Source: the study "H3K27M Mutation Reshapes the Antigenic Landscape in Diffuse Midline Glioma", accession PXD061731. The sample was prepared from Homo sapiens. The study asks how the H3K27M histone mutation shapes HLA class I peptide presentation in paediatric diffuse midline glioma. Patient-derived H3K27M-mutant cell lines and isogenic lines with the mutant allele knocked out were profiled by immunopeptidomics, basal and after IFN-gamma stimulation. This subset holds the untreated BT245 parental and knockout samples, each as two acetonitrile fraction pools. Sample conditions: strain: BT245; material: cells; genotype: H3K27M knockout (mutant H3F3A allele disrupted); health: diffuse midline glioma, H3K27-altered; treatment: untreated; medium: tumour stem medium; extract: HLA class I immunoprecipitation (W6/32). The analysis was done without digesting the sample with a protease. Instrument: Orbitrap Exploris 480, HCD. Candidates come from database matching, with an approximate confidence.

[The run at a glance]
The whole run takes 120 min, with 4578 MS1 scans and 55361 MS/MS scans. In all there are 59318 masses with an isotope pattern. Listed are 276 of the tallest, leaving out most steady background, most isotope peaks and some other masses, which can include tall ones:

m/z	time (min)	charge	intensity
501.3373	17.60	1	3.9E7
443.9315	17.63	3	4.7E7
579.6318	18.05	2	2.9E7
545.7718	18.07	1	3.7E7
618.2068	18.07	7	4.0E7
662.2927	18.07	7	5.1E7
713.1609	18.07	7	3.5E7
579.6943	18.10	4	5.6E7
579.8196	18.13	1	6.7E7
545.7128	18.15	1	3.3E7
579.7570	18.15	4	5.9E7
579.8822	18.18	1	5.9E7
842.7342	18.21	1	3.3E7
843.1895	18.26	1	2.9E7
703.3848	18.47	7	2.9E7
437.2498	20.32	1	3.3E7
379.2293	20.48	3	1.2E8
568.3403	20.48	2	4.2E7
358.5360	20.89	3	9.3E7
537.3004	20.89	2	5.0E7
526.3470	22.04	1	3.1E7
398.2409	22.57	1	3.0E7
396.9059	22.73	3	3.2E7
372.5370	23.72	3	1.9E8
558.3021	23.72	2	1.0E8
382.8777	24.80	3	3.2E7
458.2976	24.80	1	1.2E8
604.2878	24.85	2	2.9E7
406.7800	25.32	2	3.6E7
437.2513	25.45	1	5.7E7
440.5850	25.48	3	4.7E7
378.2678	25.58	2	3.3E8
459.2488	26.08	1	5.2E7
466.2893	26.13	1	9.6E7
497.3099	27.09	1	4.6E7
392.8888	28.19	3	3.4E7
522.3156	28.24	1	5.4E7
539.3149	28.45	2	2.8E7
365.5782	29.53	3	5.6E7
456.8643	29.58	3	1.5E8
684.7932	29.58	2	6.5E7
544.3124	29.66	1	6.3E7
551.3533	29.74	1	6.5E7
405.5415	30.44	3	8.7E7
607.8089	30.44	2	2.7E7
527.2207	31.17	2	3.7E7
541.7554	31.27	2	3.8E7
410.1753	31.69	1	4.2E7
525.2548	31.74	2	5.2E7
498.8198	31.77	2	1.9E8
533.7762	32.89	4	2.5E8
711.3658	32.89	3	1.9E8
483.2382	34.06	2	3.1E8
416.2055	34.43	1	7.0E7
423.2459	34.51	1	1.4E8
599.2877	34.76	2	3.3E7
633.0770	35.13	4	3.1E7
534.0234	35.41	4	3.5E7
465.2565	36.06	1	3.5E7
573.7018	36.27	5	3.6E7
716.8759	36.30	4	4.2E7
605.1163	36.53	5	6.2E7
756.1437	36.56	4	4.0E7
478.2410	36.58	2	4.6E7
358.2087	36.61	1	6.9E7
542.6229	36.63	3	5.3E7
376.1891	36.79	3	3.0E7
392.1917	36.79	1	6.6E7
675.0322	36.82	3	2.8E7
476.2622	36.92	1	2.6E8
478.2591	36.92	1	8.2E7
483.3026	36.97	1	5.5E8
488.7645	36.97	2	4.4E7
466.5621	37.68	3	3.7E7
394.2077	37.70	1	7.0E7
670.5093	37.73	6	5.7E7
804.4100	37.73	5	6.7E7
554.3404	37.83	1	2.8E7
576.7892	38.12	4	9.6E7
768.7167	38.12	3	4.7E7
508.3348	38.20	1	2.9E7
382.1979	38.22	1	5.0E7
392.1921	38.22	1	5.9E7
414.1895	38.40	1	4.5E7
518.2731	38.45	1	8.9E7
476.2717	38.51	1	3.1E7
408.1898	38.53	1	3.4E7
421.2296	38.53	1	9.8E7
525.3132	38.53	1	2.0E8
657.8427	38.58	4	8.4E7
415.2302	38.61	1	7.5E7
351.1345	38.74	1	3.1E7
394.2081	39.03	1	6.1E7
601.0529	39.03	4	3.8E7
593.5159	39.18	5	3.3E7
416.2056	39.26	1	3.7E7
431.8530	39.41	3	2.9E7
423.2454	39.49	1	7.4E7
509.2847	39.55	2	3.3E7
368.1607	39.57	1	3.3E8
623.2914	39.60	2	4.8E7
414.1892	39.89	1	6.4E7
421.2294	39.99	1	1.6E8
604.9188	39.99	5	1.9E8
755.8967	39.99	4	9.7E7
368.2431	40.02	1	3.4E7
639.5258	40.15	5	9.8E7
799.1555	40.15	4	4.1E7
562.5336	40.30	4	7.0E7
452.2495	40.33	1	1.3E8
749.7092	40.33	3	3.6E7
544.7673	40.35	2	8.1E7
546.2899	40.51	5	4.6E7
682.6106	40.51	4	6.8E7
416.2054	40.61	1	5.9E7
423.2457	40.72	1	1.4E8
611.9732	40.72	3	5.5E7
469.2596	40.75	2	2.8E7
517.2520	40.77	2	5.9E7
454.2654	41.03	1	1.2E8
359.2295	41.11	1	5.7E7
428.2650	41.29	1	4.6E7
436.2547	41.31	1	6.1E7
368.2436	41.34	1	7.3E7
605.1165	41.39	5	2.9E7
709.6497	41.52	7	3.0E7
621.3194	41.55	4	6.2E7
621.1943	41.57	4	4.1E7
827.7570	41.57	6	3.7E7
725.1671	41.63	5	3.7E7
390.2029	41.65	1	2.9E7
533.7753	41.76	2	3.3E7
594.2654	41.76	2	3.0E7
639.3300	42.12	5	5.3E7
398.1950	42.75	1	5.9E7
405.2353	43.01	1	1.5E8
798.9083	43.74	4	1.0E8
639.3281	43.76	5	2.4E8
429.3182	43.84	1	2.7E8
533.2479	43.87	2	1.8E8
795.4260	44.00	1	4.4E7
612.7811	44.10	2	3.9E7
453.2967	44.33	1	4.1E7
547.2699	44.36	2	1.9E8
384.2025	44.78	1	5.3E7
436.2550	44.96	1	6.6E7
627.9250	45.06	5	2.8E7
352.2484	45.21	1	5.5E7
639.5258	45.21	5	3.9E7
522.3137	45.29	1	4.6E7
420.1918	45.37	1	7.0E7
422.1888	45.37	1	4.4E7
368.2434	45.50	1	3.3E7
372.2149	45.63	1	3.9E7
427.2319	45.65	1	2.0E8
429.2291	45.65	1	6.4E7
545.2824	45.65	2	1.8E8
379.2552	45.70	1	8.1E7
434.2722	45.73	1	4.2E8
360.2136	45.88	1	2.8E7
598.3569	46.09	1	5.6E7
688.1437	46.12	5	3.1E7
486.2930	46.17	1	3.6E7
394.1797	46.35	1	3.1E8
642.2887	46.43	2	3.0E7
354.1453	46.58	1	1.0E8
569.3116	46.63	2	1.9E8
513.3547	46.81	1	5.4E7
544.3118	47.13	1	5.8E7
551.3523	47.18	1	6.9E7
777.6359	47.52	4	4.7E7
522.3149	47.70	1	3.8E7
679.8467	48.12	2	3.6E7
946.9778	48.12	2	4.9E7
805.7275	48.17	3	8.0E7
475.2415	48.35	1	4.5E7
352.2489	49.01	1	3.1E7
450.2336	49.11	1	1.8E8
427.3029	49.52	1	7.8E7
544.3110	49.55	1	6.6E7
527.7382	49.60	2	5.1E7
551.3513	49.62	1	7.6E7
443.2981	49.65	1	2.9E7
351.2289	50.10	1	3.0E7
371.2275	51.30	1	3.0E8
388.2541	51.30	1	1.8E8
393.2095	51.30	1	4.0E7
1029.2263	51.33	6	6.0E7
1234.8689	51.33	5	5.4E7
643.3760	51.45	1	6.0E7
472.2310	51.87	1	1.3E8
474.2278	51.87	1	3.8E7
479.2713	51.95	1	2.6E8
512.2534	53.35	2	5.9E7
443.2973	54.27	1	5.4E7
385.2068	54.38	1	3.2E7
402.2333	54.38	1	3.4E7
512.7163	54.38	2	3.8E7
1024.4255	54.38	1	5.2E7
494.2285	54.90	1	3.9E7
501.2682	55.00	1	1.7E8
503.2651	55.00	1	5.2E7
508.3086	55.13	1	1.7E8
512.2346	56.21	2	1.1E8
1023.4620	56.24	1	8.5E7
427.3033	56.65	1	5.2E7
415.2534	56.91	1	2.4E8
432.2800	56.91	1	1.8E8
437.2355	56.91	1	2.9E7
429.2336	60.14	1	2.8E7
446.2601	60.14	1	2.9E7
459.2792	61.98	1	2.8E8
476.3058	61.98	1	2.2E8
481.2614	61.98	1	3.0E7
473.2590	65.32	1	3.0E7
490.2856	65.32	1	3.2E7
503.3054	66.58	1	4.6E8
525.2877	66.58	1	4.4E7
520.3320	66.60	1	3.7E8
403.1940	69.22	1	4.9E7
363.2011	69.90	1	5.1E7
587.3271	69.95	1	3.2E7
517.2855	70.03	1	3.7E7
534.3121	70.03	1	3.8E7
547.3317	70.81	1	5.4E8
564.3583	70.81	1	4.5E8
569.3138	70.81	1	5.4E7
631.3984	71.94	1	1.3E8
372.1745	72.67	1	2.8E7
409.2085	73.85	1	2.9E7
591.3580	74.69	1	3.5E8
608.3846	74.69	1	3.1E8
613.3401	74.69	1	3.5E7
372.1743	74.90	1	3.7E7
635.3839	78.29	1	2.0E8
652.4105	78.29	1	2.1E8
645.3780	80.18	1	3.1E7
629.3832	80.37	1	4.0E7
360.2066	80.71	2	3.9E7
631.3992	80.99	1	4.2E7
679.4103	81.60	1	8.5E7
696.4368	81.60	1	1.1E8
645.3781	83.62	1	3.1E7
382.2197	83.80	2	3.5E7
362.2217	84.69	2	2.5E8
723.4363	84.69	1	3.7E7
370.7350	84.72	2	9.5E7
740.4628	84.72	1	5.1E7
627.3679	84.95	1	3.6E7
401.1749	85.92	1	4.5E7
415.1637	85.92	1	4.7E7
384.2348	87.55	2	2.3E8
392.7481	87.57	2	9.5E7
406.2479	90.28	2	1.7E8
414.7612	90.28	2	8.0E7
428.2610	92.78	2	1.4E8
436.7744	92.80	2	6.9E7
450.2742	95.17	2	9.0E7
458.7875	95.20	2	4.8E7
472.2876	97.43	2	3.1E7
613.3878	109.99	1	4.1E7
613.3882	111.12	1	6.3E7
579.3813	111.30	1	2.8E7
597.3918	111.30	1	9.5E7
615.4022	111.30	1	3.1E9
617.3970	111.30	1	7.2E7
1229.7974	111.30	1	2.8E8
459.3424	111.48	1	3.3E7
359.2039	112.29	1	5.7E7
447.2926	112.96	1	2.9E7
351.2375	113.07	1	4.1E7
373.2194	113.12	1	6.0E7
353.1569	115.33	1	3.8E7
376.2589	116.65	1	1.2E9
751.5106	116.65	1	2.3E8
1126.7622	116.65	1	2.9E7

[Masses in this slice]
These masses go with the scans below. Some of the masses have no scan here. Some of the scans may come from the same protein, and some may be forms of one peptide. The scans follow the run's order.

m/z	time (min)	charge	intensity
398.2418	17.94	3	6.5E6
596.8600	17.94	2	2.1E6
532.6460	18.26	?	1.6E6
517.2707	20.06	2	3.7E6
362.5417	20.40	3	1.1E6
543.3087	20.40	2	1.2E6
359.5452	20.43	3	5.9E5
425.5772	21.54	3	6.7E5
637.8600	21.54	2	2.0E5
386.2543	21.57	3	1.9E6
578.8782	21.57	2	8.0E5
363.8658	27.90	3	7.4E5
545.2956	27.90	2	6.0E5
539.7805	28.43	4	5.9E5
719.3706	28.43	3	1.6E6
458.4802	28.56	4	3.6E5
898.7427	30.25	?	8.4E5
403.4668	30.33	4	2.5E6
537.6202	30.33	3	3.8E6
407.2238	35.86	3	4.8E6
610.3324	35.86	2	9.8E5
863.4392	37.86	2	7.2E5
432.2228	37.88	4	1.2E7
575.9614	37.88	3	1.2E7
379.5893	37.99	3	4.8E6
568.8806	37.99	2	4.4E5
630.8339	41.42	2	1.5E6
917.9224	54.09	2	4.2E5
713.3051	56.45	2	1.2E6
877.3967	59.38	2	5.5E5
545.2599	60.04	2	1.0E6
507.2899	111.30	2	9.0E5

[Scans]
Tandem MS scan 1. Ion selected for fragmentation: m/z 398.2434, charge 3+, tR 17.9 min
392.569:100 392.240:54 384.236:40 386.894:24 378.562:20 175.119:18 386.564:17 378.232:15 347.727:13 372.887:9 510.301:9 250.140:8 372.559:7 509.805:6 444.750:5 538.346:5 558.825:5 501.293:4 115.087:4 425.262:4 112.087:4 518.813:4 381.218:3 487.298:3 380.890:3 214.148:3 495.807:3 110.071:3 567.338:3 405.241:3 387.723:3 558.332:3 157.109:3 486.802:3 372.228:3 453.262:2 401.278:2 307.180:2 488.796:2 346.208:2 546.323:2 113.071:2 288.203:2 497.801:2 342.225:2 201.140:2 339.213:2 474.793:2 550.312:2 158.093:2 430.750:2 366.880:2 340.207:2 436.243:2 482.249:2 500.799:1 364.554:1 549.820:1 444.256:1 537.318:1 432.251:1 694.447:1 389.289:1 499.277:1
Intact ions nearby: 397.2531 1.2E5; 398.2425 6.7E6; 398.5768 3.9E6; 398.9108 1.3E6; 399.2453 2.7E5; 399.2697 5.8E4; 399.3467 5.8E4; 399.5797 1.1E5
Assignments: 175.119 y_1, 288.203 y_2, 425.262 y_3, 538.346 y_4, 694.447 y_5, 347.727 y_5^2, 405.241 y_6^2, 518.813 y_8^2, 346.208 y_8^3, 499.277 b_4, 250.140 b_4^2, 453.262 b_7^2, 509.805 b_8^2, 157.109 y_1-18, 158.093 y_1-17, 339.213 y_5-17^2, 510.301 y_8-17^2, 482.249 b_4-17, 444.256 b_7-18^2, 444.750 b_7-17^2, 500.799 b_8-18^2, 501.293 b_8-17^2, 392.240 prec-18^3, 392.569 prec-17^3, 110.071 imm(H), 112.087 imm(R-17)
Possible identities:
- RARDRLHLR (prob. 0.99)
Source protein: SNRPN upstream reading frame protein (SNURF, Q9Y675)

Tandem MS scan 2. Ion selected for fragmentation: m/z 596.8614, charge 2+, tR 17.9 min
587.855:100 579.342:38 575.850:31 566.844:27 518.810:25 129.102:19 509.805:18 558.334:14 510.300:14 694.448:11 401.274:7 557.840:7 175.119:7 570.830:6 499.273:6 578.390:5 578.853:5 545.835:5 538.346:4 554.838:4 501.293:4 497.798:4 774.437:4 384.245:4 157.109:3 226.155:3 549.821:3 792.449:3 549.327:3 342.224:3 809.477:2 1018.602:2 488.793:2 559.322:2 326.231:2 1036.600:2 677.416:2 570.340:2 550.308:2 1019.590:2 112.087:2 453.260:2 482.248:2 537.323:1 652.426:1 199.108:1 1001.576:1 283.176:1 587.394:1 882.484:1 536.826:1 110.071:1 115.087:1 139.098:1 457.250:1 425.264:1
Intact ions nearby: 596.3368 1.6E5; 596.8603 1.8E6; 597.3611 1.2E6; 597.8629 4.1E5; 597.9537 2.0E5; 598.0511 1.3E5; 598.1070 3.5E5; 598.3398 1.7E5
Same neutral mass as scan 1, in a different charge state and at about the same time. Shared peaks include scan 1's b_4, b_7^2, b_8^2, y_1, y_3, y_4, y_5 and y_8^2.
Assignments: 175.119 y_1, 425.264 y_3, 538.346 y_4, 694.448 y_5, 809.477 y_6, 518.810 y_8^2, 384.245 b_3, 499.273 b_4, 453.260 b_7^2, 1018.602 b_8, 509.805 b_8^2, 157.109 y_1-18, 677.416 y_5-17, 792.449 y_6-17, 1019.590 y_8-17, 510.300 y_8-17^2, 482.248 b_4-17, 1001.576 b_8-17, 501.293 b_8-17^2, 587.855 prec-18^2, 110.071 imm(H), 112.087 imm(R-17)
Possible identities:
- RARDRLHLR (prob. 0.99)
Source protein: SNRPN upstream reading frame protein (SNURF, Q9Y675)

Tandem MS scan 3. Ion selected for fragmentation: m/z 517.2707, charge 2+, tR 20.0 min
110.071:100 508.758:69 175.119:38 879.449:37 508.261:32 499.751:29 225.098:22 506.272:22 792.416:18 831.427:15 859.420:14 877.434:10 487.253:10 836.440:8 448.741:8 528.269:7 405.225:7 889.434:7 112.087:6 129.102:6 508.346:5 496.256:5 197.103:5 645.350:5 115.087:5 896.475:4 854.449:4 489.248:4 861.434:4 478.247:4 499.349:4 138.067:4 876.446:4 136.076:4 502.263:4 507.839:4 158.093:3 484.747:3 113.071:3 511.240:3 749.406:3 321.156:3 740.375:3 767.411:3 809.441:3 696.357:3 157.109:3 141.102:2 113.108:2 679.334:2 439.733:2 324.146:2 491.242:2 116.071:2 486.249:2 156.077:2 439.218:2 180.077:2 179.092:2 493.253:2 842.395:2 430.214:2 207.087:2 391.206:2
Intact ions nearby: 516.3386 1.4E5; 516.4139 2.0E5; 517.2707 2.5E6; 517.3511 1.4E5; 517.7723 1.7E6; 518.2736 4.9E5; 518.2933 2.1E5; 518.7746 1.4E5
Assignments: 175.119 y_1, 506.272 y_4, 809.441 y_6, 405.225 y_6^2, 896.475 y_7, 448.741 y_7^2, 225.098 b_2, 528.269 b_4, 696.357 b_6, 859.420 b_7, 430.214 b_7^2, 157.109 y_1-18, 158.093 y_1-17, 321.156 y_2-17, 391.206 y_3-18, 489.248 y_4-17, 645.350 y_5-17, 792.416 y_6-17, 879.449 y_7-17, 439.733 y_7-18^2, 207.087 b_2-18, 511.240 b_4-17, 679.334 b_6-17, 842.395 b_7-17, 197.103 a_2, 831.427 a_7, 508.261 prec-18^2, 508.758 prec-17^2, 110.071 imm(H), 112.087 imm(R-17), 136.076 imm(Y)
Possible identities:
- HSFRPAYR (prob. 0.99)
Source protein: Sterol regulatory element-binding protein 2 (SREBF2, Q12772)

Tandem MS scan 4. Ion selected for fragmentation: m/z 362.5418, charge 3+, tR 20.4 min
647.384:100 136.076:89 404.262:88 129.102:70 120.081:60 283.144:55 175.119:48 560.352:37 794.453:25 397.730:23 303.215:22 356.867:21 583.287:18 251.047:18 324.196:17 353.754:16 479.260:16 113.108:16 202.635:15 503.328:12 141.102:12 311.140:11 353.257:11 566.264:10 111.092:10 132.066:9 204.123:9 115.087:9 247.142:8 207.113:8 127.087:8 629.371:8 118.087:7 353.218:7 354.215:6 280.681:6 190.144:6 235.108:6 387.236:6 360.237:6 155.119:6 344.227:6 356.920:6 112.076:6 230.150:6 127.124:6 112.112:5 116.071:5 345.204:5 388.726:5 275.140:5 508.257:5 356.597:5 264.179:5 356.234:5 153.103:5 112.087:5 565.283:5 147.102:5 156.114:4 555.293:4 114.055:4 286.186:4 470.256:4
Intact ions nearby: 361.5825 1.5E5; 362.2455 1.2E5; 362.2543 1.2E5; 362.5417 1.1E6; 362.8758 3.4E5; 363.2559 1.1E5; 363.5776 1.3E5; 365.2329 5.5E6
Assignments: 175.119 y_1, 303.215 y_2, 404.262 y_3, 202.635 y_3^2, 503.328 y_4, 560.352 y_5, 280.681 y_5^2, 647.384 y_6, 324.196 y_6^2, 794.453 y_7, 397.730 y_7^2, 479.260 y_8^2, 583.287 b_5, 286.186 y_2-17, 387.236 y_3-17, 629.371 y_6-18, 388.726 y_7-18^2, 470.256 y_8-18^2, 275.140 b_2-17, 508.257 b_4-18, 565.283 b_5-18, 566.264 b_5-17, 283.144 b_5-18^2, 555.293 a_5, 356.867 prec-17^3, 207.113 FS-28 internal, 230.150 TK internal, 235.108 FS internal, 311.140 YF internal, 112.087 imm(R-17), 120.081 imm(F), 136.076 imm(Y)
Possible identities:
- KYFSGVTKR (prob. 0.99)
Source protein: tRNA (guanine(10)-N(2))-methyltransferase TRMT11 (TRMT11, Q7Z4G4)

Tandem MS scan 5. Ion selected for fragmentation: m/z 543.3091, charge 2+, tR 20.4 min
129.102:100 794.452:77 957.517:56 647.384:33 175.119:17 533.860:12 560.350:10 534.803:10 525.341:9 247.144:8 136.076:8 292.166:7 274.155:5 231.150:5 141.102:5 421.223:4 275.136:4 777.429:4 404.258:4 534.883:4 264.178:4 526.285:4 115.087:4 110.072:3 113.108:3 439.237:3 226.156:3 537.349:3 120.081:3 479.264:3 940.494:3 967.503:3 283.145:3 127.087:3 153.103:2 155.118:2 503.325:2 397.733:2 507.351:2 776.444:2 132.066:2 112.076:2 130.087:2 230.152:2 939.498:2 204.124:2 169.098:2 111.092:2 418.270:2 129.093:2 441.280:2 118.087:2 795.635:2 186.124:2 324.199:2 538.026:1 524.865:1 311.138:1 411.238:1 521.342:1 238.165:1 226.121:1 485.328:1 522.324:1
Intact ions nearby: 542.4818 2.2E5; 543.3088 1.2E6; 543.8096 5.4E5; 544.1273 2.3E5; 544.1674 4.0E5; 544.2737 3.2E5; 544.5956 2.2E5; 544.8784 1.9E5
Same neutral mass as scan 4, at another charge and at about the same time. Recurring here: that scan's y_3, y_4, y_5, y_6, y_6^2, y_7, y_7^2 and y_8^2.
Assignments: 175.119 y_1, 404.258 y_3, 503.325 y_4, 560.350 y_5, 647.384 y_6, 324.199 y_6^2, 794.452 y_7, 397.733 y_7^2, 957.517 y_8, 479.264 y_8^2, 292.166 b_2, 439.237 b_3, 485.328 y_4-18, 776.444 y_7-18, 777.429 y_7-17, 939.498 y_8-18, 940.494 y_8-17, 274.155 b_2-18, 275.136 b_2-17, 421.223 b_3-18, 283.145 b_5-18^2, 411.238 a_3, 534.803 prec-17^2, 230.152 TK internal, 311.138 YF internal, 120.081 imm(F), 136.076 imm(Y)
Possible identities:
- KYFSGVTKR (prob. 0.99)
Source protein: tRNA (guanine(10)-N(2))-methyltransferase TRMT11 (TRMT11, Q7Z4G4)

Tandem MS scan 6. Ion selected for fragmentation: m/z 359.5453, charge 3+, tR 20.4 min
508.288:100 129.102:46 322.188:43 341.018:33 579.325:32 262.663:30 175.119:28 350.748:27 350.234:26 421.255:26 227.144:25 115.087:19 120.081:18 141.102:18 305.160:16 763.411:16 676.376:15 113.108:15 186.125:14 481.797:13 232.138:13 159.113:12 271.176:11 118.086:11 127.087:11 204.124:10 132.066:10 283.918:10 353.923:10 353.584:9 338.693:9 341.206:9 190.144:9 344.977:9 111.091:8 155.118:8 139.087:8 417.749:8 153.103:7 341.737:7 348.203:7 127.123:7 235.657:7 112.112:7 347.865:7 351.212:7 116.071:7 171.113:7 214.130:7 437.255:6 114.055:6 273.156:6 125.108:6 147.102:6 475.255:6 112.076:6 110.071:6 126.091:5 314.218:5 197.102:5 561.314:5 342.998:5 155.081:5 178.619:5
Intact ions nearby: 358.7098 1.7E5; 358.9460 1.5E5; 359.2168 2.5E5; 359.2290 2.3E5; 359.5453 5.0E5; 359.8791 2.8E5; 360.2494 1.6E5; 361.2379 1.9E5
Assignments: 175.119 y_1, 322.188 y_2, 421.255 y_3, 508.288 y_4, 579.325 y_5, 676.376 y_6, 338.693 y_6^2, 763.411 y_7, 186.125 b_2, 314.218 b_3, 305.160 y_2-17, 561.314 y_5-18, 437.255 y_8-18^2, 273.156 GKS internal, 120.081 imm(F)
Possible identities:
- KGKSPASVFR (prob. 0.99)
Source protein: UPF0711 protein C18orf21 (C18orf21, Q32NC0)

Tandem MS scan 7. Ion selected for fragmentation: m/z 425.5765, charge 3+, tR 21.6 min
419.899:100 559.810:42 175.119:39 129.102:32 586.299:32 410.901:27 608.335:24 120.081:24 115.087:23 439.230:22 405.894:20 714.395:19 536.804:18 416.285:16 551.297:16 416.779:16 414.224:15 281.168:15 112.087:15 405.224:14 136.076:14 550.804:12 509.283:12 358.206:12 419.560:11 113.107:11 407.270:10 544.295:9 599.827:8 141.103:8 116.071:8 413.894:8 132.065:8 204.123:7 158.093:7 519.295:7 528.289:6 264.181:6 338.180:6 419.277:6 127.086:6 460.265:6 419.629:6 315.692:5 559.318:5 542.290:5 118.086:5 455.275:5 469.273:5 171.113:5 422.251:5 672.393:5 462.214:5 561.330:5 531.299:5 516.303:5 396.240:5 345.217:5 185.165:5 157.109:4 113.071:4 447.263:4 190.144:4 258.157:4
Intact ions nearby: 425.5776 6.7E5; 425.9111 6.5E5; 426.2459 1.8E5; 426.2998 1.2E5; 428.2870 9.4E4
Assignments: 175.119 y_1, 338.180 y_2, 439.230 y_3, 586.299 y_4, 714.395 y_5, 509.283 y_7^2, 559.810 y_8^2, 258.157 b_2, 405.224 b_3, 561.330 b_4, 281.168 b_4^2, 345.217 b_5^2, 469.273 b_7^2, 550.804 b_8^2, 157.109 y_1-18, 158.093 y_1-17, 551.297 y_8-17^2, 544.295 b_4-17, 672.393 b_5-17, 460.265 b_7-18^2, 542.290 b_8-17^2, 419.899 prec-17^3, 112.087 imm(R-17), 120.081 imm(F), 136.076 imm(Y)
Possible identities:
- RTFRKFTYR (prob. 0.99)
Source protein: Small ribosomal subunit protein uS19 (RPS15, P62841)

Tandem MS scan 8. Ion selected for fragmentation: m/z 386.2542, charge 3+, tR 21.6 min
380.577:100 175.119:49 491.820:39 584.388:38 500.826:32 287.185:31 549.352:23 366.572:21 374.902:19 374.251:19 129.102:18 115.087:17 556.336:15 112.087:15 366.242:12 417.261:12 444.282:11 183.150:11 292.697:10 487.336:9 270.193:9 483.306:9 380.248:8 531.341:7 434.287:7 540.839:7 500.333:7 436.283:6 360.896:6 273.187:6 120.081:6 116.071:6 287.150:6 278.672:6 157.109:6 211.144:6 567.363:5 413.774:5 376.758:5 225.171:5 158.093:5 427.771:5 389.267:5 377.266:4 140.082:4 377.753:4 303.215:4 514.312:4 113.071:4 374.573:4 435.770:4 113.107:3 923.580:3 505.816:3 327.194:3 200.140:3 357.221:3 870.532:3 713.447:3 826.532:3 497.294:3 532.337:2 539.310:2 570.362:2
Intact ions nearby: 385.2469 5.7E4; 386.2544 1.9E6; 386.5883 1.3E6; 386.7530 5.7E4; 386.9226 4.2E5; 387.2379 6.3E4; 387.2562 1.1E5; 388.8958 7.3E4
Assignments: 175.119 y_1, 303.215 y_2, 374.251 y_3, 487.336 y_4, 584.388 y_5, 292.697 y_5^2, 444.282 y_7^2, 500.826 y_8^2, 270.193 b_2, 417.261 b_3, 287.185 b_4^2, 427.771 b_7^2, 491.820 b_8^2, 157.109 y_1-18, 158.093 y_1-17, 357.221 y_3-17, 567.363 y_5-17, 870.532 y_7-17, 435.770 y_7-17^2, 556.336 b_4-17, 278.672 b_4-17^2, 327.194 b_5-17^2, 483.306 b_8-17^2, 389.267 a_3, 380.248 prec-18^3, 380.577 prec-17^3, 183.150 PL-28 internal, 200.140 AK internal, 211.144 PL internal, 514.312 LFRP internal, 112.087 imm(R-17), 120.081 imm(F)
Possible identities:
- RLFRPLAKR (prob. 0.99)
Source protein: Ceramide synthase 1 (CERS1, P27544)

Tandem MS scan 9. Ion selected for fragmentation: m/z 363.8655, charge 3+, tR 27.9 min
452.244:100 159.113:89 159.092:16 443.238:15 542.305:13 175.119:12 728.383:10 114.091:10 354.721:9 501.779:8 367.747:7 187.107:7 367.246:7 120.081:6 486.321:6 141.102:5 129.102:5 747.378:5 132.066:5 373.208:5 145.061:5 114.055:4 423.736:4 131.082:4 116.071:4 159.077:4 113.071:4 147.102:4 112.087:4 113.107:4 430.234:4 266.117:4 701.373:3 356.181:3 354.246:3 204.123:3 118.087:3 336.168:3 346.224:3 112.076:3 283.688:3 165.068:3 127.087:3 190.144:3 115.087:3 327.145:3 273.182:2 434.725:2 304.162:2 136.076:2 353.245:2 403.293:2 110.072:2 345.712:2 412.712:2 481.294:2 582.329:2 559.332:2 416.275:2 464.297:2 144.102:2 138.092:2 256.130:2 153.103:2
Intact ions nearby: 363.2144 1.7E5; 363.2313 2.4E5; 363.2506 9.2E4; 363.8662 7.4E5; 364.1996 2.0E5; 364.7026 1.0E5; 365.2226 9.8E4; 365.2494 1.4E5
Assignments: 175.119 y_1, 304.162 y_2, 559.332 y_4, 373.208 y_5^2, 423.736 y_6^2, 452.244 y_7^2, 501.779 y_8^2, 187.107 b_2, 443.238 y_3-17, 542.305 y_4-17, 728.383 y_5-17, 159.113 a_2, 131.082 GT-28 internal, 159.077 GT internal, 112.087 imm(R-17), 159.092 imm(W)
Possible identities:
- SVGTWVRER (prob. 0.99)
Source protein: KN motif and ankyrin repeat domain-containing protein 2 (KANK2, Q63ZY3)

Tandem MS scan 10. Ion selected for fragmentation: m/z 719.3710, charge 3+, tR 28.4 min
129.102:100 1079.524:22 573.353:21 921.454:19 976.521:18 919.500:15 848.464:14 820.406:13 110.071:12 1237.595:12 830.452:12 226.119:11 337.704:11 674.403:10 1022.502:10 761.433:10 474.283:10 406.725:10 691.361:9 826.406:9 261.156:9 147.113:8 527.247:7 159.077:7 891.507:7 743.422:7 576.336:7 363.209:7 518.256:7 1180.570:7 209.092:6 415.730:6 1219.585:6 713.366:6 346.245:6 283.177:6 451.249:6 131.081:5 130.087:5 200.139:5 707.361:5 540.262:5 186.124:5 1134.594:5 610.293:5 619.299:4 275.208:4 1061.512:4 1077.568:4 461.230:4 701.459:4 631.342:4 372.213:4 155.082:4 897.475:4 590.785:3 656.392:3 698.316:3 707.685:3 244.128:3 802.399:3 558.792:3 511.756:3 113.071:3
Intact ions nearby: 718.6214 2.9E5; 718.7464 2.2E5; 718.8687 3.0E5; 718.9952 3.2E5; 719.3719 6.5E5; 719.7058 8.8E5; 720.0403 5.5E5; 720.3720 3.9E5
Assignments: 147.113 y_1, 275.208 y_2, 346.245 y_3, 576.336 y_5, 691.361 y_6, 820.406 y_7, 921.454 y_8, 461.230 y_8^2, 1022.502 y_9, 511.756 y_9^2, 1079.524 y_10, 540.262 y_10^2, 1180.570 y_11, 590.785 y_11^2, 1237.595 y_12, 619.299 y_12^2, 474.283 b_4, 573.353 b_5, 674.403 b_6, 337.704 b_6^2, 761.433 b_7, 848.464 b_8, 919.500 b_9, 976.521 b_10, 1077.568 b_11, 1134.594 b_12, 129.102 y_1-18, 130.087 y_1-17, 802.399 y_7-18, 1061.512 y_10-18, 1219.585 y_12-18, 610.293 y_12-18^2, 656.392 b_6-18, 743.422 b_7-18, 372.213 b_7-18^2, 830.452 b_8-18, 415.730 b_8-18^2, 451.249 b_9-18^2, 558.792 b_12-18^2, 891.507 a_9, 713.366 prec-18^3, 131.081 SA-28 internal, 159.077 SA internal, 200.139 AK internal
Possible identities:
- RFGIVTSSAGTGTTEDTEAKK (prob. 0.99)
Source protein: SAP domain-containing ribonucleoprotein (SARNP, P82979)

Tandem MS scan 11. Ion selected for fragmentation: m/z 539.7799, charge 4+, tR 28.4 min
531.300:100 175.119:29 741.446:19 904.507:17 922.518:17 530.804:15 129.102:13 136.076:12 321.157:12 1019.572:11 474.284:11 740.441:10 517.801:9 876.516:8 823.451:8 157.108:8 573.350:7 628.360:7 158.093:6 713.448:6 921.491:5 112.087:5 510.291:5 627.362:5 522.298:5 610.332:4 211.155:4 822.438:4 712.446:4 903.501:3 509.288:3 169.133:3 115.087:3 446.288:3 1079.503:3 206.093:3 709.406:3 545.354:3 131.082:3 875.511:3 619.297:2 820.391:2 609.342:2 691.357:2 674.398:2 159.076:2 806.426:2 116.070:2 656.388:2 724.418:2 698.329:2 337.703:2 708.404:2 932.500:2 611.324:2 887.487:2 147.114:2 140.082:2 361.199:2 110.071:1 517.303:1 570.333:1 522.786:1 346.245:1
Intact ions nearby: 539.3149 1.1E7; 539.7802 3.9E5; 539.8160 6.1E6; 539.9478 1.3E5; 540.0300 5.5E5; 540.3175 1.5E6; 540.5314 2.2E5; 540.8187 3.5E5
The same neutral mass as scan 10, in a different charge state and at about the same time. The peaks in common include that scan's b_6, b_6^2, y_1, y_3, y_6, y_7, y_10 and y_12^2.
Assignments: 147.114 y_1, 346.245 y_3, 691.357 y_6, 820.391 y_7, 1079.503 y_10, 619.297 y_12^2, 698.329 y_14^2, 361.199 b_3, 474.284 b_4, 573.350 b_5, 674.398 b_6, 337.703 b_6^2, 129.102 y_1-18, 656.388 b_6-18, 446.288 a_4, 545.354 a_5, 112.087 imm(R-17)
Possible identities:
- RFGIVTSSAGTGTTEDTEAKK (prob. 0.90)
Source protein: SAP domain-containing ribonucleoprotein (SARNP, P82979)
Another precursor seems to contribute: RVNVTGIYR, 2+, precursor 539.31. Ions: 175.119 y_1, 570.333 b_5, 708.404 y_6, 740.441 b_7, 903.501 b_8

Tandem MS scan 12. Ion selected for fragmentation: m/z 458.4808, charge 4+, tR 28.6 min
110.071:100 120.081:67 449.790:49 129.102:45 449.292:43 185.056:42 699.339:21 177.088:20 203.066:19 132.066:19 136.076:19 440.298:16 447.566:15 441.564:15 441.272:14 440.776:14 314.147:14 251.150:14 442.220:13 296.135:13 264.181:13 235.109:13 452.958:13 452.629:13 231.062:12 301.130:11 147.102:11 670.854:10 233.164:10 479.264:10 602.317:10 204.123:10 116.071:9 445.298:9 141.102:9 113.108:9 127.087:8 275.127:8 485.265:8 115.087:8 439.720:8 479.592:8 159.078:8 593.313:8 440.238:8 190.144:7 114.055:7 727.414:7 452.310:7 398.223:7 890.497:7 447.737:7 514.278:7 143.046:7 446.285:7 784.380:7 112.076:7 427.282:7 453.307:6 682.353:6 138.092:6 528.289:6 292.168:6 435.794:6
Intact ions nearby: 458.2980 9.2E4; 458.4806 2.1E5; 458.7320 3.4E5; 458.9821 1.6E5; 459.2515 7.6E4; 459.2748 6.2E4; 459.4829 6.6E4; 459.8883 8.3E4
Assignments: 177.088 y_2, 314.147 y_3, 784.380 y_7, 602.317 y_10^2, 670.854 y_11^2, 447.566 y_11^3, 485.265 y_12^3, 231.062 b_2, 159.078 y_2-18, 296.135 y_3-18, 447.737 y_8-18^2, 593.313 y_10-18^2, 203.066 a_2, 110.071 imm(H), 120.081 imm(F), 136.076 imm(Y)
Possible identities:
- DDFLHYKKGIYHHTG (prob. 0.99)
Source protein: Dipeptidyl peptidase 1 (CTSC, P53634)

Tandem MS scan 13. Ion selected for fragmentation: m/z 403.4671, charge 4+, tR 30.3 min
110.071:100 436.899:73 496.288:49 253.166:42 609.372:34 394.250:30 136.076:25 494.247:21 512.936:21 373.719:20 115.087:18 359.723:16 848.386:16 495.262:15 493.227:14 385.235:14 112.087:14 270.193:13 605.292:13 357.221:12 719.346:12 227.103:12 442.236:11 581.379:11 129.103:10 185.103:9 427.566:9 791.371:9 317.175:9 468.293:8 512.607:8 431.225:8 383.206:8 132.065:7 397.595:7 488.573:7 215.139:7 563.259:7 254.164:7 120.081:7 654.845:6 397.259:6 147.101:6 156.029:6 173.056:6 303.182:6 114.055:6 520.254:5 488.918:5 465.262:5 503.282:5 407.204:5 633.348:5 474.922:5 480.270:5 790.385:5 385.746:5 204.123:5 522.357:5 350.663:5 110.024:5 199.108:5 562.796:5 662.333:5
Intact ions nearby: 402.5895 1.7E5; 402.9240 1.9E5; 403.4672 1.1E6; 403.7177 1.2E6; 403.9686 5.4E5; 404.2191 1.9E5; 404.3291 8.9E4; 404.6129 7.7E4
Assignments: 270.193 b_2, 496.288 b_4, 609.372 b_5, 373.719 b_6^2, 495.262 b_8^2, 654.845 b_10^2, 436.899 b_10^3, 512.607 b_12^3, 173.056 y_2-17, 442.236 y_4-17, 719.346 y_6-17, 848.386 y_7-17, 493.227 y_8-17^2, 662.333 y_11-18^2, 253.166 b_2-17, 468.293 a_4, 581.379 a_5, 199.108 PE-28 internal, 227.103 PE internal, 383.206 RPE internal, 563.259 ENYR internal, 110.071 imm(H), 112.087 imm(R-17), 136.076 imm(Y)
Possible identities:
- IRPEIHENYRING (prob. 0.99)
Source protein: V-type proton ATPase subunit G 1 (ATP6V1G1, O75348)

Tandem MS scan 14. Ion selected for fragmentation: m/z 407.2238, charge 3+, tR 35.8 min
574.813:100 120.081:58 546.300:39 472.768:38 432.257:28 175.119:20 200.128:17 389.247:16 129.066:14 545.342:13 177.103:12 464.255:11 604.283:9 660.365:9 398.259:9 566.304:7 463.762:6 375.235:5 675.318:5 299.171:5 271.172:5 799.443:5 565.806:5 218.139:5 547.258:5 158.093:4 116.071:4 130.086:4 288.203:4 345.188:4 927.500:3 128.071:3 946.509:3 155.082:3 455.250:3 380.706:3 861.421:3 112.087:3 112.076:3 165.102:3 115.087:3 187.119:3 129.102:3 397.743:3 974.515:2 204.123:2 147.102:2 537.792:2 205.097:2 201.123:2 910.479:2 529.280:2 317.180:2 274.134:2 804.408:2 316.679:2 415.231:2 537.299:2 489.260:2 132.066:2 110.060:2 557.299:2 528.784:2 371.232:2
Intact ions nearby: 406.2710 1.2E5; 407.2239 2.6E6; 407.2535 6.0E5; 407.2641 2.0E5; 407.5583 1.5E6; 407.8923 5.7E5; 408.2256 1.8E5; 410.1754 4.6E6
Assignments: 175.119 y_1, 288.203 y_2, 375.235 y_3, 432.257 y_4, 545.342 y_5, 660.365 y_6, 472.768 y_8^2, 546.300 y_9^2, 574.813 y_10^2, 129.066 b_2, 675.318 b_6, 158.093 y_1-17, 415.231 y_4-17, 799.443 y_7-17, 927.500 y_8-17, 463.762 y_8-18^2, 464.255 y_8-17^2, 537.299 y_9-18^2, 537.792 y_9-17^2, 565.806 y_10-18^2, 566.304 y_10-17^2, 177.103 GF-28 internal, 201.123 SL internal, 205.097 GF internal, 371.232 LGSL internal, 489.260 GFQR internal, 112.087 imm(R-17), 120.081 imm(F)
Possible identities:
- AGFQRDLGSLR (prob. 0.99)
Source protein: Sterol regulatory element-binding protein 2 (SREBF2, Q12772)

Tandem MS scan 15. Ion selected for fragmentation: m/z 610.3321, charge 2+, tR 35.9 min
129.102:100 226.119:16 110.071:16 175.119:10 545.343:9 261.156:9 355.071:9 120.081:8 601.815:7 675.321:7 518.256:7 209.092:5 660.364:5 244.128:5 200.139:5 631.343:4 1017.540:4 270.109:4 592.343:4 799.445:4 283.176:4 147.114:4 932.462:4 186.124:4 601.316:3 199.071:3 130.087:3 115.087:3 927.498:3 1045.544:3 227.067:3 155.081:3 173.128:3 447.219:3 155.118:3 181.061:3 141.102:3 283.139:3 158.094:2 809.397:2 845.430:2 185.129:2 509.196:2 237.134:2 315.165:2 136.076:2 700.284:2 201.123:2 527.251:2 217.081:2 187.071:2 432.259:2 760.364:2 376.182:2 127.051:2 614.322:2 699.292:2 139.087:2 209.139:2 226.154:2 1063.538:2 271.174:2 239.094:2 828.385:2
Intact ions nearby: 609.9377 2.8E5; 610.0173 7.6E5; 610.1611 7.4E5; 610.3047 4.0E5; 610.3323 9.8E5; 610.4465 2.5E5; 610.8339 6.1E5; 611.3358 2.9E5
Same neutral mass as scan 14, at another charge and at about the same time. Shared peaks include scan 14's b_6, y_1, y_4, y_5 and y_6.
Assignments: 175.119 y_1, 432.259 y_4, 545.343 y_5, 660.364 y_6, 675.321 b_6, 845.430 b_8, 932.462 b_9, 1045.544 b_10, 158.094 y_1-17, 271.174 y_2-17, 799.445 y_7-17, 927.498 y_8-17, 601.815 prec-17^2, 120.081 imm(F)
Possible identities:
- AGFQRDLGSLR (prob. 0.99)
Source protein: Sterol regulatory element-binding protein 2 (SREBF2, Q12772)

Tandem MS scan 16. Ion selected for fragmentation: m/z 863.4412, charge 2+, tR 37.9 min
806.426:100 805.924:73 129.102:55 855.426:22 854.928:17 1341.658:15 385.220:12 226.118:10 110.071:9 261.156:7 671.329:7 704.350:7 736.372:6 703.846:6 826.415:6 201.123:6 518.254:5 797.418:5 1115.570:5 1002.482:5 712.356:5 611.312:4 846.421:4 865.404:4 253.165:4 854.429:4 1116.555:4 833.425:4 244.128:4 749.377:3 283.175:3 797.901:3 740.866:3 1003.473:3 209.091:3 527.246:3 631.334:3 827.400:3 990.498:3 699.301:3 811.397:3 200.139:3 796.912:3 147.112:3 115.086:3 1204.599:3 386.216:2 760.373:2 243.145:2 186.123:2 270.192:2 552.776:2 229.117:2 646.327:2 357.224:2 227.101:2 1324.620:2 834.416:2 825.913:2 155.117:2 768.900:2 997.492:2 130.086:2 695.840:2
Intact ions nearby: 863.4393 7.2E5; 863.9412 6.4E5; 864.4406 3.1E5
Relative to scan 13, this peptide measures about 115.03 Da heavier. Shifted by that mass, divided by the ion's charge: that scan's b_2 to 385.220 (b_3 here), b_4 to 611.312 (b_5 here), b_8^2 to 552.776 (b_9^2 here), b_10^2 to 712.356 (b_11^2 here).
Assignments: 736.372 y_6, 865.404 y_7, 1002.482 y_8, 1115.570 y_9, 1341.658 y_11, 671.329 y_11^2, 749.377 y_12^2, 805.924 y_13^2, 229.117 b_2, 385.220 b_3, 611.312 b_5, 990.498 b_8, 552.776 b_9^2, 712.356 b_11^2, 768.900 b_12^2, 825.913 b_13^2, 1324.620 y_11-17, 740.866 y_12-17^2, 796.912 y_13-18^2, 797.418 y_13-17^2, 703.846 b_11-17^2, 760.373 b_12-17^2, 201.123 a_2, 357.224 a_3, 854.429 prec-18^2, 854.928 prec-17^2, 209.091 PE-18 internal, 227.101 PE internal, 270.192 IR internal, 110.071 imm(H), 704.350 b_11-17^2+i, 806.426 y_13^2+i, 855.426 prec-17^2+i
Possible identities:
- DIRPEIHENYRING (prob. 0.99)
Source protein: V-type proton ATPase subunit G 1 (ATP6V1G1, O75348)

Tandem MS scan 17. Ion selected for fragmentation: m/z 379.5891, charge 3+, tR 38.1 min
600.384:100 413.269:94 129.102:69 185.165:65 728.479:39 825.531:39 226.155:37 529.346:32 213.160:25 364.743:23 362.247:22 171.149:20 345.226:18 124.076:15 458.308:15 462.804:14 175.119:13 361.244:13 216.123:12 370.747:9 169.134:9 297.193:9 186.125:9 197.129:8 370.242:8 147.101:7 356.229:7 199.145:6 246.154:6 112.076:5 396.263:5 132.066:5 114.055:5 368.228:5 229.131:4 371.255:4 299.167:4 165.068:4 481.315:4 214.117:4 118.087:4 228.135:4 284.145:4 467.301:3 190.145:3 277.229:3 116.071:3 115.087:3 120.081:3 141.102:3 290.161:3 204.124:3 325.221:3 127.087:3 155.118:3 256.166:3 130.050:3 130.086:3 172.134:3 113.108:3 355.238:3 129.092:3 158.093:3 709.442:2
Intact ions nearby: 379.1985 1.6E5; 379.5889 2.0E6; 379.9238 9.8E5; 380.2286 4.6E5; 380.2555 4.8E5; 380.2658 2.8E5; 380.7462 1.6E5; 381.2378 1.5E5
Assignments: 175.119 y_1, 246.154 y_2, 345.226 y_3, 458.308 y_4, 529.346 y_5, 600.384 y_6, 728.479 y_7, 364.743 y_7^2, 825.531 y_8, 413.269 y_8^2, 462.804 y_9^2, 213.160 b_2, 158.093 y_1-17, 229.131 y_2-17, 356.229 y_7-17^2, 185.165 a_2, 169.134 VP-28 internal, 171.149 VV-28 internal, 197.129 VP internal, 199.145 VV internal, 226.155 PK internal, 256.166 AAI internal, 297.193 PKA internal, 325.221 VPK internal, 368.228 PKAA internal, 396.263 VPKA internal, 481.315 PKAAI internal
Possible identities:
- IVVPKAAIVAR (prob. 0.99)
Source protein: Thioredoxin-interacting protein (TXNIP, Q9H3M7)

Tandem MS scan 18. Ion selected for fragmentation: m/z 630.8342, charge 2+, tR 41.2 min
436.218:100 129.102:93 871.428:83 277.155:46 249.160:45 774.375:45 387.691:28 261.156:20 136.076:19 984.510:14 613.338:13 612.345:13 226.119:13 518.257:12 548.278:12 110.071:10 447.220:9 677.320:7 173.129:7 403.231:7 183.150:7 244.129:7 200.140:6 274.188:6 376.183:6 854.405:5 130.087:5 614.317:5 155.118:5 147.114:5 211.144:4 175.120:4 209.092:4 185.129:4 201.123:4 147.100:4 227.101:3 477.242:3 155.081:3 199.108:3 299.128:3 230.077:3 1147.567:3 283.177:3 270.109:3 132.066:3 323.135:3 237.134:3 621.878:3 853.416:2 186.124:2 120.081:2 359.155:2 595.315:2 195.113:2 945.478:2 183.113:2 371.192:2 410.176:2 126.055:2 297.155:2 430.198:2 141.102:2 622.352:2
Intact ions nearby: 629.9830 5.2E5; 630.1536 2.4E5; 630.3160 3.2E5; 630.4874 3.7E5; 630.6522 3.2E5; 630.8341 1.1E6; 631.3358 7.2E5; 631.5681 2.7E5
Assignments: 175.120 y_1, 477.242 y_4, 548.278 y_5, 677.320 y_6, 774.375 y_7, 387.691 y_7^2, 871.428 y_8, 436.218 y_8^2, 984.510 y_9, 1147.567 y_10, 277.155 b_2, 853.416 y_8-18, 854.405 y_8-17, 249.160 a_2, 183.150 LP-28 internal, 195.113 PP internal, 199.108 PE-28 internal, 209.092 PE-18 internal, 211.144 LP internal, 227.101 PE internal, 136.076 imm(Y)
Possible identities:
- IYLPPEASSQR (prob. 0.99)
Source protein: Mis18-binding protein 1 (MIS18BP1, Q6P0N0)

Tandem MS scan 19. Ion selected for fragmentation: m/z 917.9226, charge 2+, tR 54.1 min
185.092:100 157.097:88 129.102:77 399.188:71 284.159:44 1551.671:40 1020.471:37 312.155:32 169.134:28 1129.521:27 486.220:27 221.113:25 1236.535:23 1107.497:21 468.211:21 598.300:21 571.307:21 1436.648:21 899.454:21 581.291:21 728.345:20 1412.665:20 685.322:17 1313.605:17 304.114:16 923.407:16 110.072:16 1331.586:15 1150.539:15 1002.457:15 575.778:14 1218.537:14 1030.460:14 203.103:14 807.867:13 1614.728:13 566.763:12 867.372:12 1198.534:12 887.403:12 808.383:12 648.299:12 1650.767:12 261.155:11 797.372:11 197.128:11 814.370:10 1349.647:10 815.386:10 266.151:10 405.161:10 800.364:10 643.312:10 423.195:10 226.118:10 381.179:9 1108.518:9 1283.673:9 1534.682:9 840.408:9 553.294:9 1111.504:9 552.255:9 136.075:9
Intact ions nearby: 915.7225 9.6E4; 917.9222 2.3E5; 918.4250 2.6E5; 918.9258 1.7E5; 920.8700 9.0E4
Assignments: 221.113 y_2, 923.407 y_8, 1020.471 y_9, 1107.497 y_10, 1236.535 y_11, 1436.648 y_13, 1551.671 y_14, 1650.767 y_15, 185.092 b_2, 284.159 b_3, 399.188 b_4, 486.220 b_5, 728.345 b_7, 815.386 b_8, 1150.539 b_11, 575.778 b_11^2, 1313.605 b_12, 1412.665 b_13, 1614.728 b_15, 807.867 b_15^2, 203.103 y_2-18, 405.161 y_4-18, 1002.457 y_9-18, 1218.537 y_11-18, 266.151 b_3-18, 381.179 b_4-18, 468.211 b_5-18, 581.291 b_6-18, 797.372 b_8-18, 566.763 b_11-18^2, 648.299 b_12-18^2, 157.097 a_2, 169.134 PV-28 internal, 197.128 PV internal, 304.114 SDT internal, 312.155 PVD internal, 598.300 PHTYV internal, 110.072 imm(H), 136.075 imm(Y)
Possible identities:
- SPVDSLESPHTYVSDTT (prob. 0.99)
Source protein: Neurogenic locus notch homolog protein 2 (NOTCH2, Q04721)

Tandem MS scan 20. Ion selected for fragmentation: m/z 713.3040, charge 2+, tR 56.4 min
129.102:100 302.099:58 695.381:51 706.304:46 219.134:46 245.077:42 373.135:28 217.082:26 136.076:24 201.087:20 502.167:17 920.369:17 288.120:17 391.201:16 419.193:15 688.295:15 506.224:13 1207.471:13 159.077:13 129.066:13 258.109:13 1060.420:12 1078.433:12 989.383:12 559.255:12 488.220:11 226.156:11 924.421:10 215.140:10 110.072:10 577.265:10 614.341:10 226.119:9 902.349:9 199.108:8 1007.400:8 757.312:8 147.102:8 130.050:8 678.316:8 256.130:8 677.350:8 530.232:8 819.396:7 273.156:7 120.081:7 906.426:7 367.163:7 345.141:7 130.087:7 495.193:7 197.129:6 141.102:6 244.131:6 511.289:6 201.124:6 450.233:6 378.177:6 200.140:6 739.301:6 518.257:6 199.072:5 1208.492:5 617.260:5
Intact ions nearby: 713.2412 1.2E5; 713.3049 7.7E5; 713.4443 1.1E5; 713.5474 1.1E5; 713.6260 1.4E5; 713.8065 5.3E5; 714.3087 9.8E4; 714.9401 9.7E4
Assignments: 219.134 y_2, 924.421 y_9, 245.077 b_2, 302.099 b_3, 373.135 b_4, 920.369 b_9, 1007.400 b_10, 1078.433 b_11, 1207.471 b_12, 201.124 y_2-18, 906.426 y_9-18, 902.349 b_9-18, 989.383 b_10-18, 1060.420 b_11-18, 217.082 a_2, 345.141 a_4, 256.130 PTG internal, 258.109 EGA internal, 288.120 SAE internal, 419.193 PTGY internal, 506.224 PTGYS internal, 577.265 PTGYSA internal, 136.076 imm(Y)
Possible identities:
- DEGAEPTGYSAELS (prob. 0.99)
Source protein: Ezrin (EZR, P15311)

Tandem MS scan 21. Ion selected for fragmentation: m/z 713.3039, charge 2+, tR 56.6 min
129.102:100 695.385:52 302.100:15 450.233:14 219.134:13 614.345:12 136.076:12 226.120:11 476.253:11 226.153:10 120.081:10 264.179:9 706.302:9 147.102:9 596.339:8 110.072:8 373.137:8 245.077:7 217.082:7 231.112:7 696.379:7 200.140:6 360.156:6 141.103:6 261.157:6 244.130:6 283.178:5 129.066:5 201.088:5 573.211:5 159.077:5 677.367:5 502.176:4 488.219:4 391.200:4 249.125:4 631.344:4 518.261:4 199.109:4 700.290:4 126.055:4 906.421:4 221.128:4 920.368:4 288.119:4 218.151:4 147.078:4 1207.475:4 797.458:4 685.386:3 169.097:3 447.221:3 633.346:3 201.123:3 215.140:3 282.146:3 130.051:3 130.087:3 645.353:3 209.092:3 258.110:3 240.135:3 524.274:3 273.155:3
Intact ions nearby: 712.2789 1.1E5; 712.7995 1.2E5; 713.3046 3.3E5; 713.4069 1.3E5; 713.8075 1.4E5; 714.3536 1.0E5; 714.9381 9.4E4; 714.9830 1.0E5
Same precursor as scan 20 and at about the same time. Shared peaks include that scan's b_2, b_3, b_4, b_9, b_12 and y_2.
Assignments: 219.134 y_2, 245.077 b_2, 302.100 b_3, 373.137 b_4, 502.176 b_5, 700.290 b_7, 920.368 b_9, 1207.475 b_12, 201.123 y_2-18, 906.421 y_9-18, 217.082 a_2, 136.076 imm(Y)
Possible identities:
- DEGAEPTGYSAELS (prob. 0.99)
Source protein: Ezrin (EZR, P15311)

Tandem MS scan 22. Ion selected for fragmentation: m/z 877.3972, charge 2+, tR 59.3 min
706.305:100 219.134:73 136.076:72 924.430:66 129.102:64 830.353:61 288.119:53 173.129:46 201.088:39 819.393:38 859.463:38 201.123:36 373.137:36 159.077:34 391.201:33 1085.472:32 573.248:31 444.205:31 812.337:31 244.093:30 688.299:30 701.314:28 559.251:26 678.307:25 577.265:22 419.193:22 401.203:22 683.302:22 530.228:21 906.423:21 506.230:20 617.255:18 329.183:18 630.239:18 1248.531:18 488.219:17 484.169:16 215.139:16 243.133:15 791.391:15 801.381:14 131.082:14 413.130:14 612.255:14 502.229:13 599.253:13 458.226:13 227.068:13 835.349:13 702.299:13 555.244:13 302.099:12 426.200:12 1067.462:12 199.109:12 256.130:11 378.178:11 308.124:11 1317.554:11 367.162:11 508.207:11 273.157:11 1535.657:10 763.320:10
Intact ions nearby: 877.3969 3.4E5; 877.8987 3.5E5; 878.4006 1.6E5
Compared with scan 20, the neutral mass is about 328.19 Da heavier. The peaks in common include scan 20's y_2 and y_9. Moved by the same mass: scan 20's b_4 to 701.314 (b_7 here), b_9 to 1248.531 (b_12 here), b_12 to 1535.657 (b_15 here).
Assignments: 219.134 y_2, 924.430 y_9, 201.123 b_2, 329.183 b_3, 444.205 b_4, 573.248 b_5, 701.314 b_7, 830.353 b_8, 1085.472 b_11, 1248.531 b_12, 1535.657 b_15, 401.203 y_4-18, 906.423 y_9-18, 426.200 b_4-18, 555.244 b_5-18, 612.255 b_6-18, 683.302 b_7-18, 812.337 b_8-18, 1067.462 b_11-18, 1317.554 b_13-18, 173.129 a_2, 131.082 TG-28 internal, 159.077 TG internal, 199.109 PT internal, 201.088 AE internal, 215.139 EL-28 internal, 243.133 EL internal, 244.093 QD internal, 256.130 PTG internal, 288.119 SAE internal, 302.099 DEG internal, 308.124 GYS internal, 373.137 QDE internal, 419.193 PTGY internal, 577.265 PTGYSA internal, 136.076 imm(Y)
Possible identities:
- SLQDEGAEPTGYSAELS (prob. 0.99)
Source protein: Ezrin (EZR, P15311)

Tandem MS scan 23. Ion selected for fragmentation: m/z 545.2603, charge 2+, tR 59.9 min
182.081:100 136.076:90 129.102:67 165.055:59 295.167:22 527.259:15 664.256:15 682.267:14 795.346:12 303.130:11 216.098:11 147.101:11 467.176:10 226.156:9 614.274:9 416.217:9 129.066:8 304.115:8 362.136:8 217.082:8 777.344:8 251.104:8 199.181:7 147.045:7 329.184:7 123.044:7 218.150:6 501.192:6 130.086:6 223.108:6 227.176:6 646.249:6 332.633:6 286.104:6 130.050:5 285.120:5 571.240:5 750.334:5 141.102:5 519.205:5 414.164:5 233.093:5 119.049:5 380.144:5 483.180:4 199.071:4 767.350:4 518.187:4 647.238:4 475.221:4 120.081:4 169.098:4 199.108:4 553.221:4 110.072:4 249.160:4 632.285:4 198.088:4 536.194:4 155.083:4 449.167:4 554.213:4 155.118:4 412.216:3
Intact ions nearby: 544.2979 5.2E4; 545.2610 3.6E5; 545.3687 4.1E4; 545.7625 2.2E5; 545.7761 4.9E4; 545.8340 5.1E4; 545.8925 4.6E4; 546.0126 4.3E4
Assignments: 182.081 y_1, 295.167 y_2, 251.104 b_2, 380.144 b_3, 467.176 b_4, 554.213 b_5, 682.267 b_6, 795.346 b_7, 233.093 b_2-18, 362.136 b_3-18, 449.167 b_4-18, 536.194 b_5-18, 664.256 b_6-18, 777.344 b_7-18, 223.108 a_2, 198.088 SQ-18 internal, 199.071 SE-18 internal, 199.181 LL-28 internal, 216.098 SQ internal, 217.082 SE internal, 227.176 LL internal, 285.120 SSQ-18 internal, 286.104 SES-18 internal, 303.130 SSQ internal, 304.115 SES internal, 329.184 SQL internal, 416.217 SSQL internal, 136.076 imm(Y)
Possible identities:
- YSESSQLLY (prob. 0.99)
Source protein: DNA polymerase alpha catalytic subunit (POLA1, P09884)

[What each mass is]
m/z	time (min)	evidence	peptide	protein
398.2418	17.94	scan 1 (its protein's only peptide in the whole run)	RARDRLHLR	SNURF (rests on one peptide)
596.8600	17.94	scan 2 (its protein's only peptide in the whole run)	RARDRLHLR	SNURF (rests on one peptide)
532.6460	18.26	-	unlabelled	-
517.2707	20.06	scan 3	HSFRPAYR	SREBF2
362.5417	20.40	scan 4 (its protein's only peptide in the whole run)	KYFSGVTKR	TRMT11 (rests on one peptide)
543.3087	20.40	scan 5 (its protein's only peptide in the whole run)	KYFSGVTKR	TRMT11 (rests on one peptide)
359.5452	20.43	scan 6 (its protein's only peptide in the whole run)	KGKSPASVFR	C18orf21 (rests on one peptide)
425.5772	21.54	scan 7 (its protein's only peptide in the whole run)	RTFRKFTYR	RPS15 (rests on one peptide)
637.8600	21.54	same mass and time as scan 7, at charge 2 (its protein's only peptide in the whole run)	RTFRKFTYR	RPS15 (rests on one peptide)
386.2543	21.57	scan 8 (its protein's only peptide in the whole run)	RLFRPLAKR	CERS1 (rests on one peptide)
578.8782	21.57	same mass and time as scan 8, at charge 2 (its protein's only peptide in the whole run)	RLFRPLAKR	CERS1 (rests on one peptide)
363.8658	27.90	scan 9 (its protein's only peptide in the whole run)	SVGTWVRER	KANK2 (rests on one peptide)
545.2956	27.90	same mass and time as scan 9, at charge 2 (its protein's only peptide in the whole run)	SVGTWVRER	KANK2 (rests on one peptide)
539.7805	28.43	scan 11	RFGIVTSSAGTGTTEDTEAKK	SARNP
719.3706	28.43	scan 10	RFGIVTSSAGTGTTEDTEAKK	SARNP
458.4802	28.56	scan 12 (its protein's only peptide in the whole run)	DDFLHYKKGIYHHTG	CTSC (rests on one peptide)
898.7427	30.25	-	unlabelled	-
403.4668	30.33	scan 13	IRPEIHENYRING	ATP6V1G1
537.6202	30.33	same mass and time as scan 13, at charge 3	IRPEIHENYRING	ATP6V1G1
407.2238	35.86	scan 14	AGFQRDLGSLR	SREBF2
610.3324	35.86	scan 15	AGFQRDLGSLR	SREBF2
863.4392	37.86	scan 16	DIRPEIHENYRING	ATP6V1G1
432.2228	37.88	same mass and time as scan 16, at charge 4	DIRPEIHENYRING	ATP6V1G1
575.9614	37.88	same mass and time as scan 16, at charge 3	DIRPEIHENYRING	ATP6V1G1
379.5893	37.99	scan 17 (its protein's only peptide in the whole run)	IVVPKAAIVAR	TXNIP (rests on one peptide)
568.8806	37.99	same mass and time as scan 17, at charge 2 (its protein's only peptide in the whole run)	IVVPKAAIVAR	TXNIP (rests on one peptide)
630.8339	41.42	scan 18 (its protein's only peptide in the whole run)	IYLPPEASSQR	MIS18BP1 (rests on one peptide)
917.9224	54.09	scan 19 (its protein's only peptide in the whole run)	SPVDSLESPHTYVSDTT	NOTCH2 (rests on one peptide)
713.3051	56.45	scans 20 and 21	DEGAEPTGYSAELS	EZR
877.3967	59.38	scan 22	SLQDEGAEPTGYSAELS	EZR
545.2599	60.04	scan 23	YSESSQLLY	POLA1
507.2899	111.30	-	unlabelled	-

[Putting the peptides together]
- Scans 3, 14 and 15: 2 peptides of Sterol regulatory element-binding protein 2 (SREBF2, Q12772). These scans cover residues 1009-1019 and 1023-1030 of its 1141 residues.
- Scans 13 and 16: 2 peptides of V-type proton ATPase subunit G 1 (ATP6V1G1, O75348). These scans cover residues 105-118 of its 118 residues.
- Scans 20, 21 and 22: 2 peptides of Ezrin (EZR, P15311). These scans cover residues 488-504 of its 586 residues.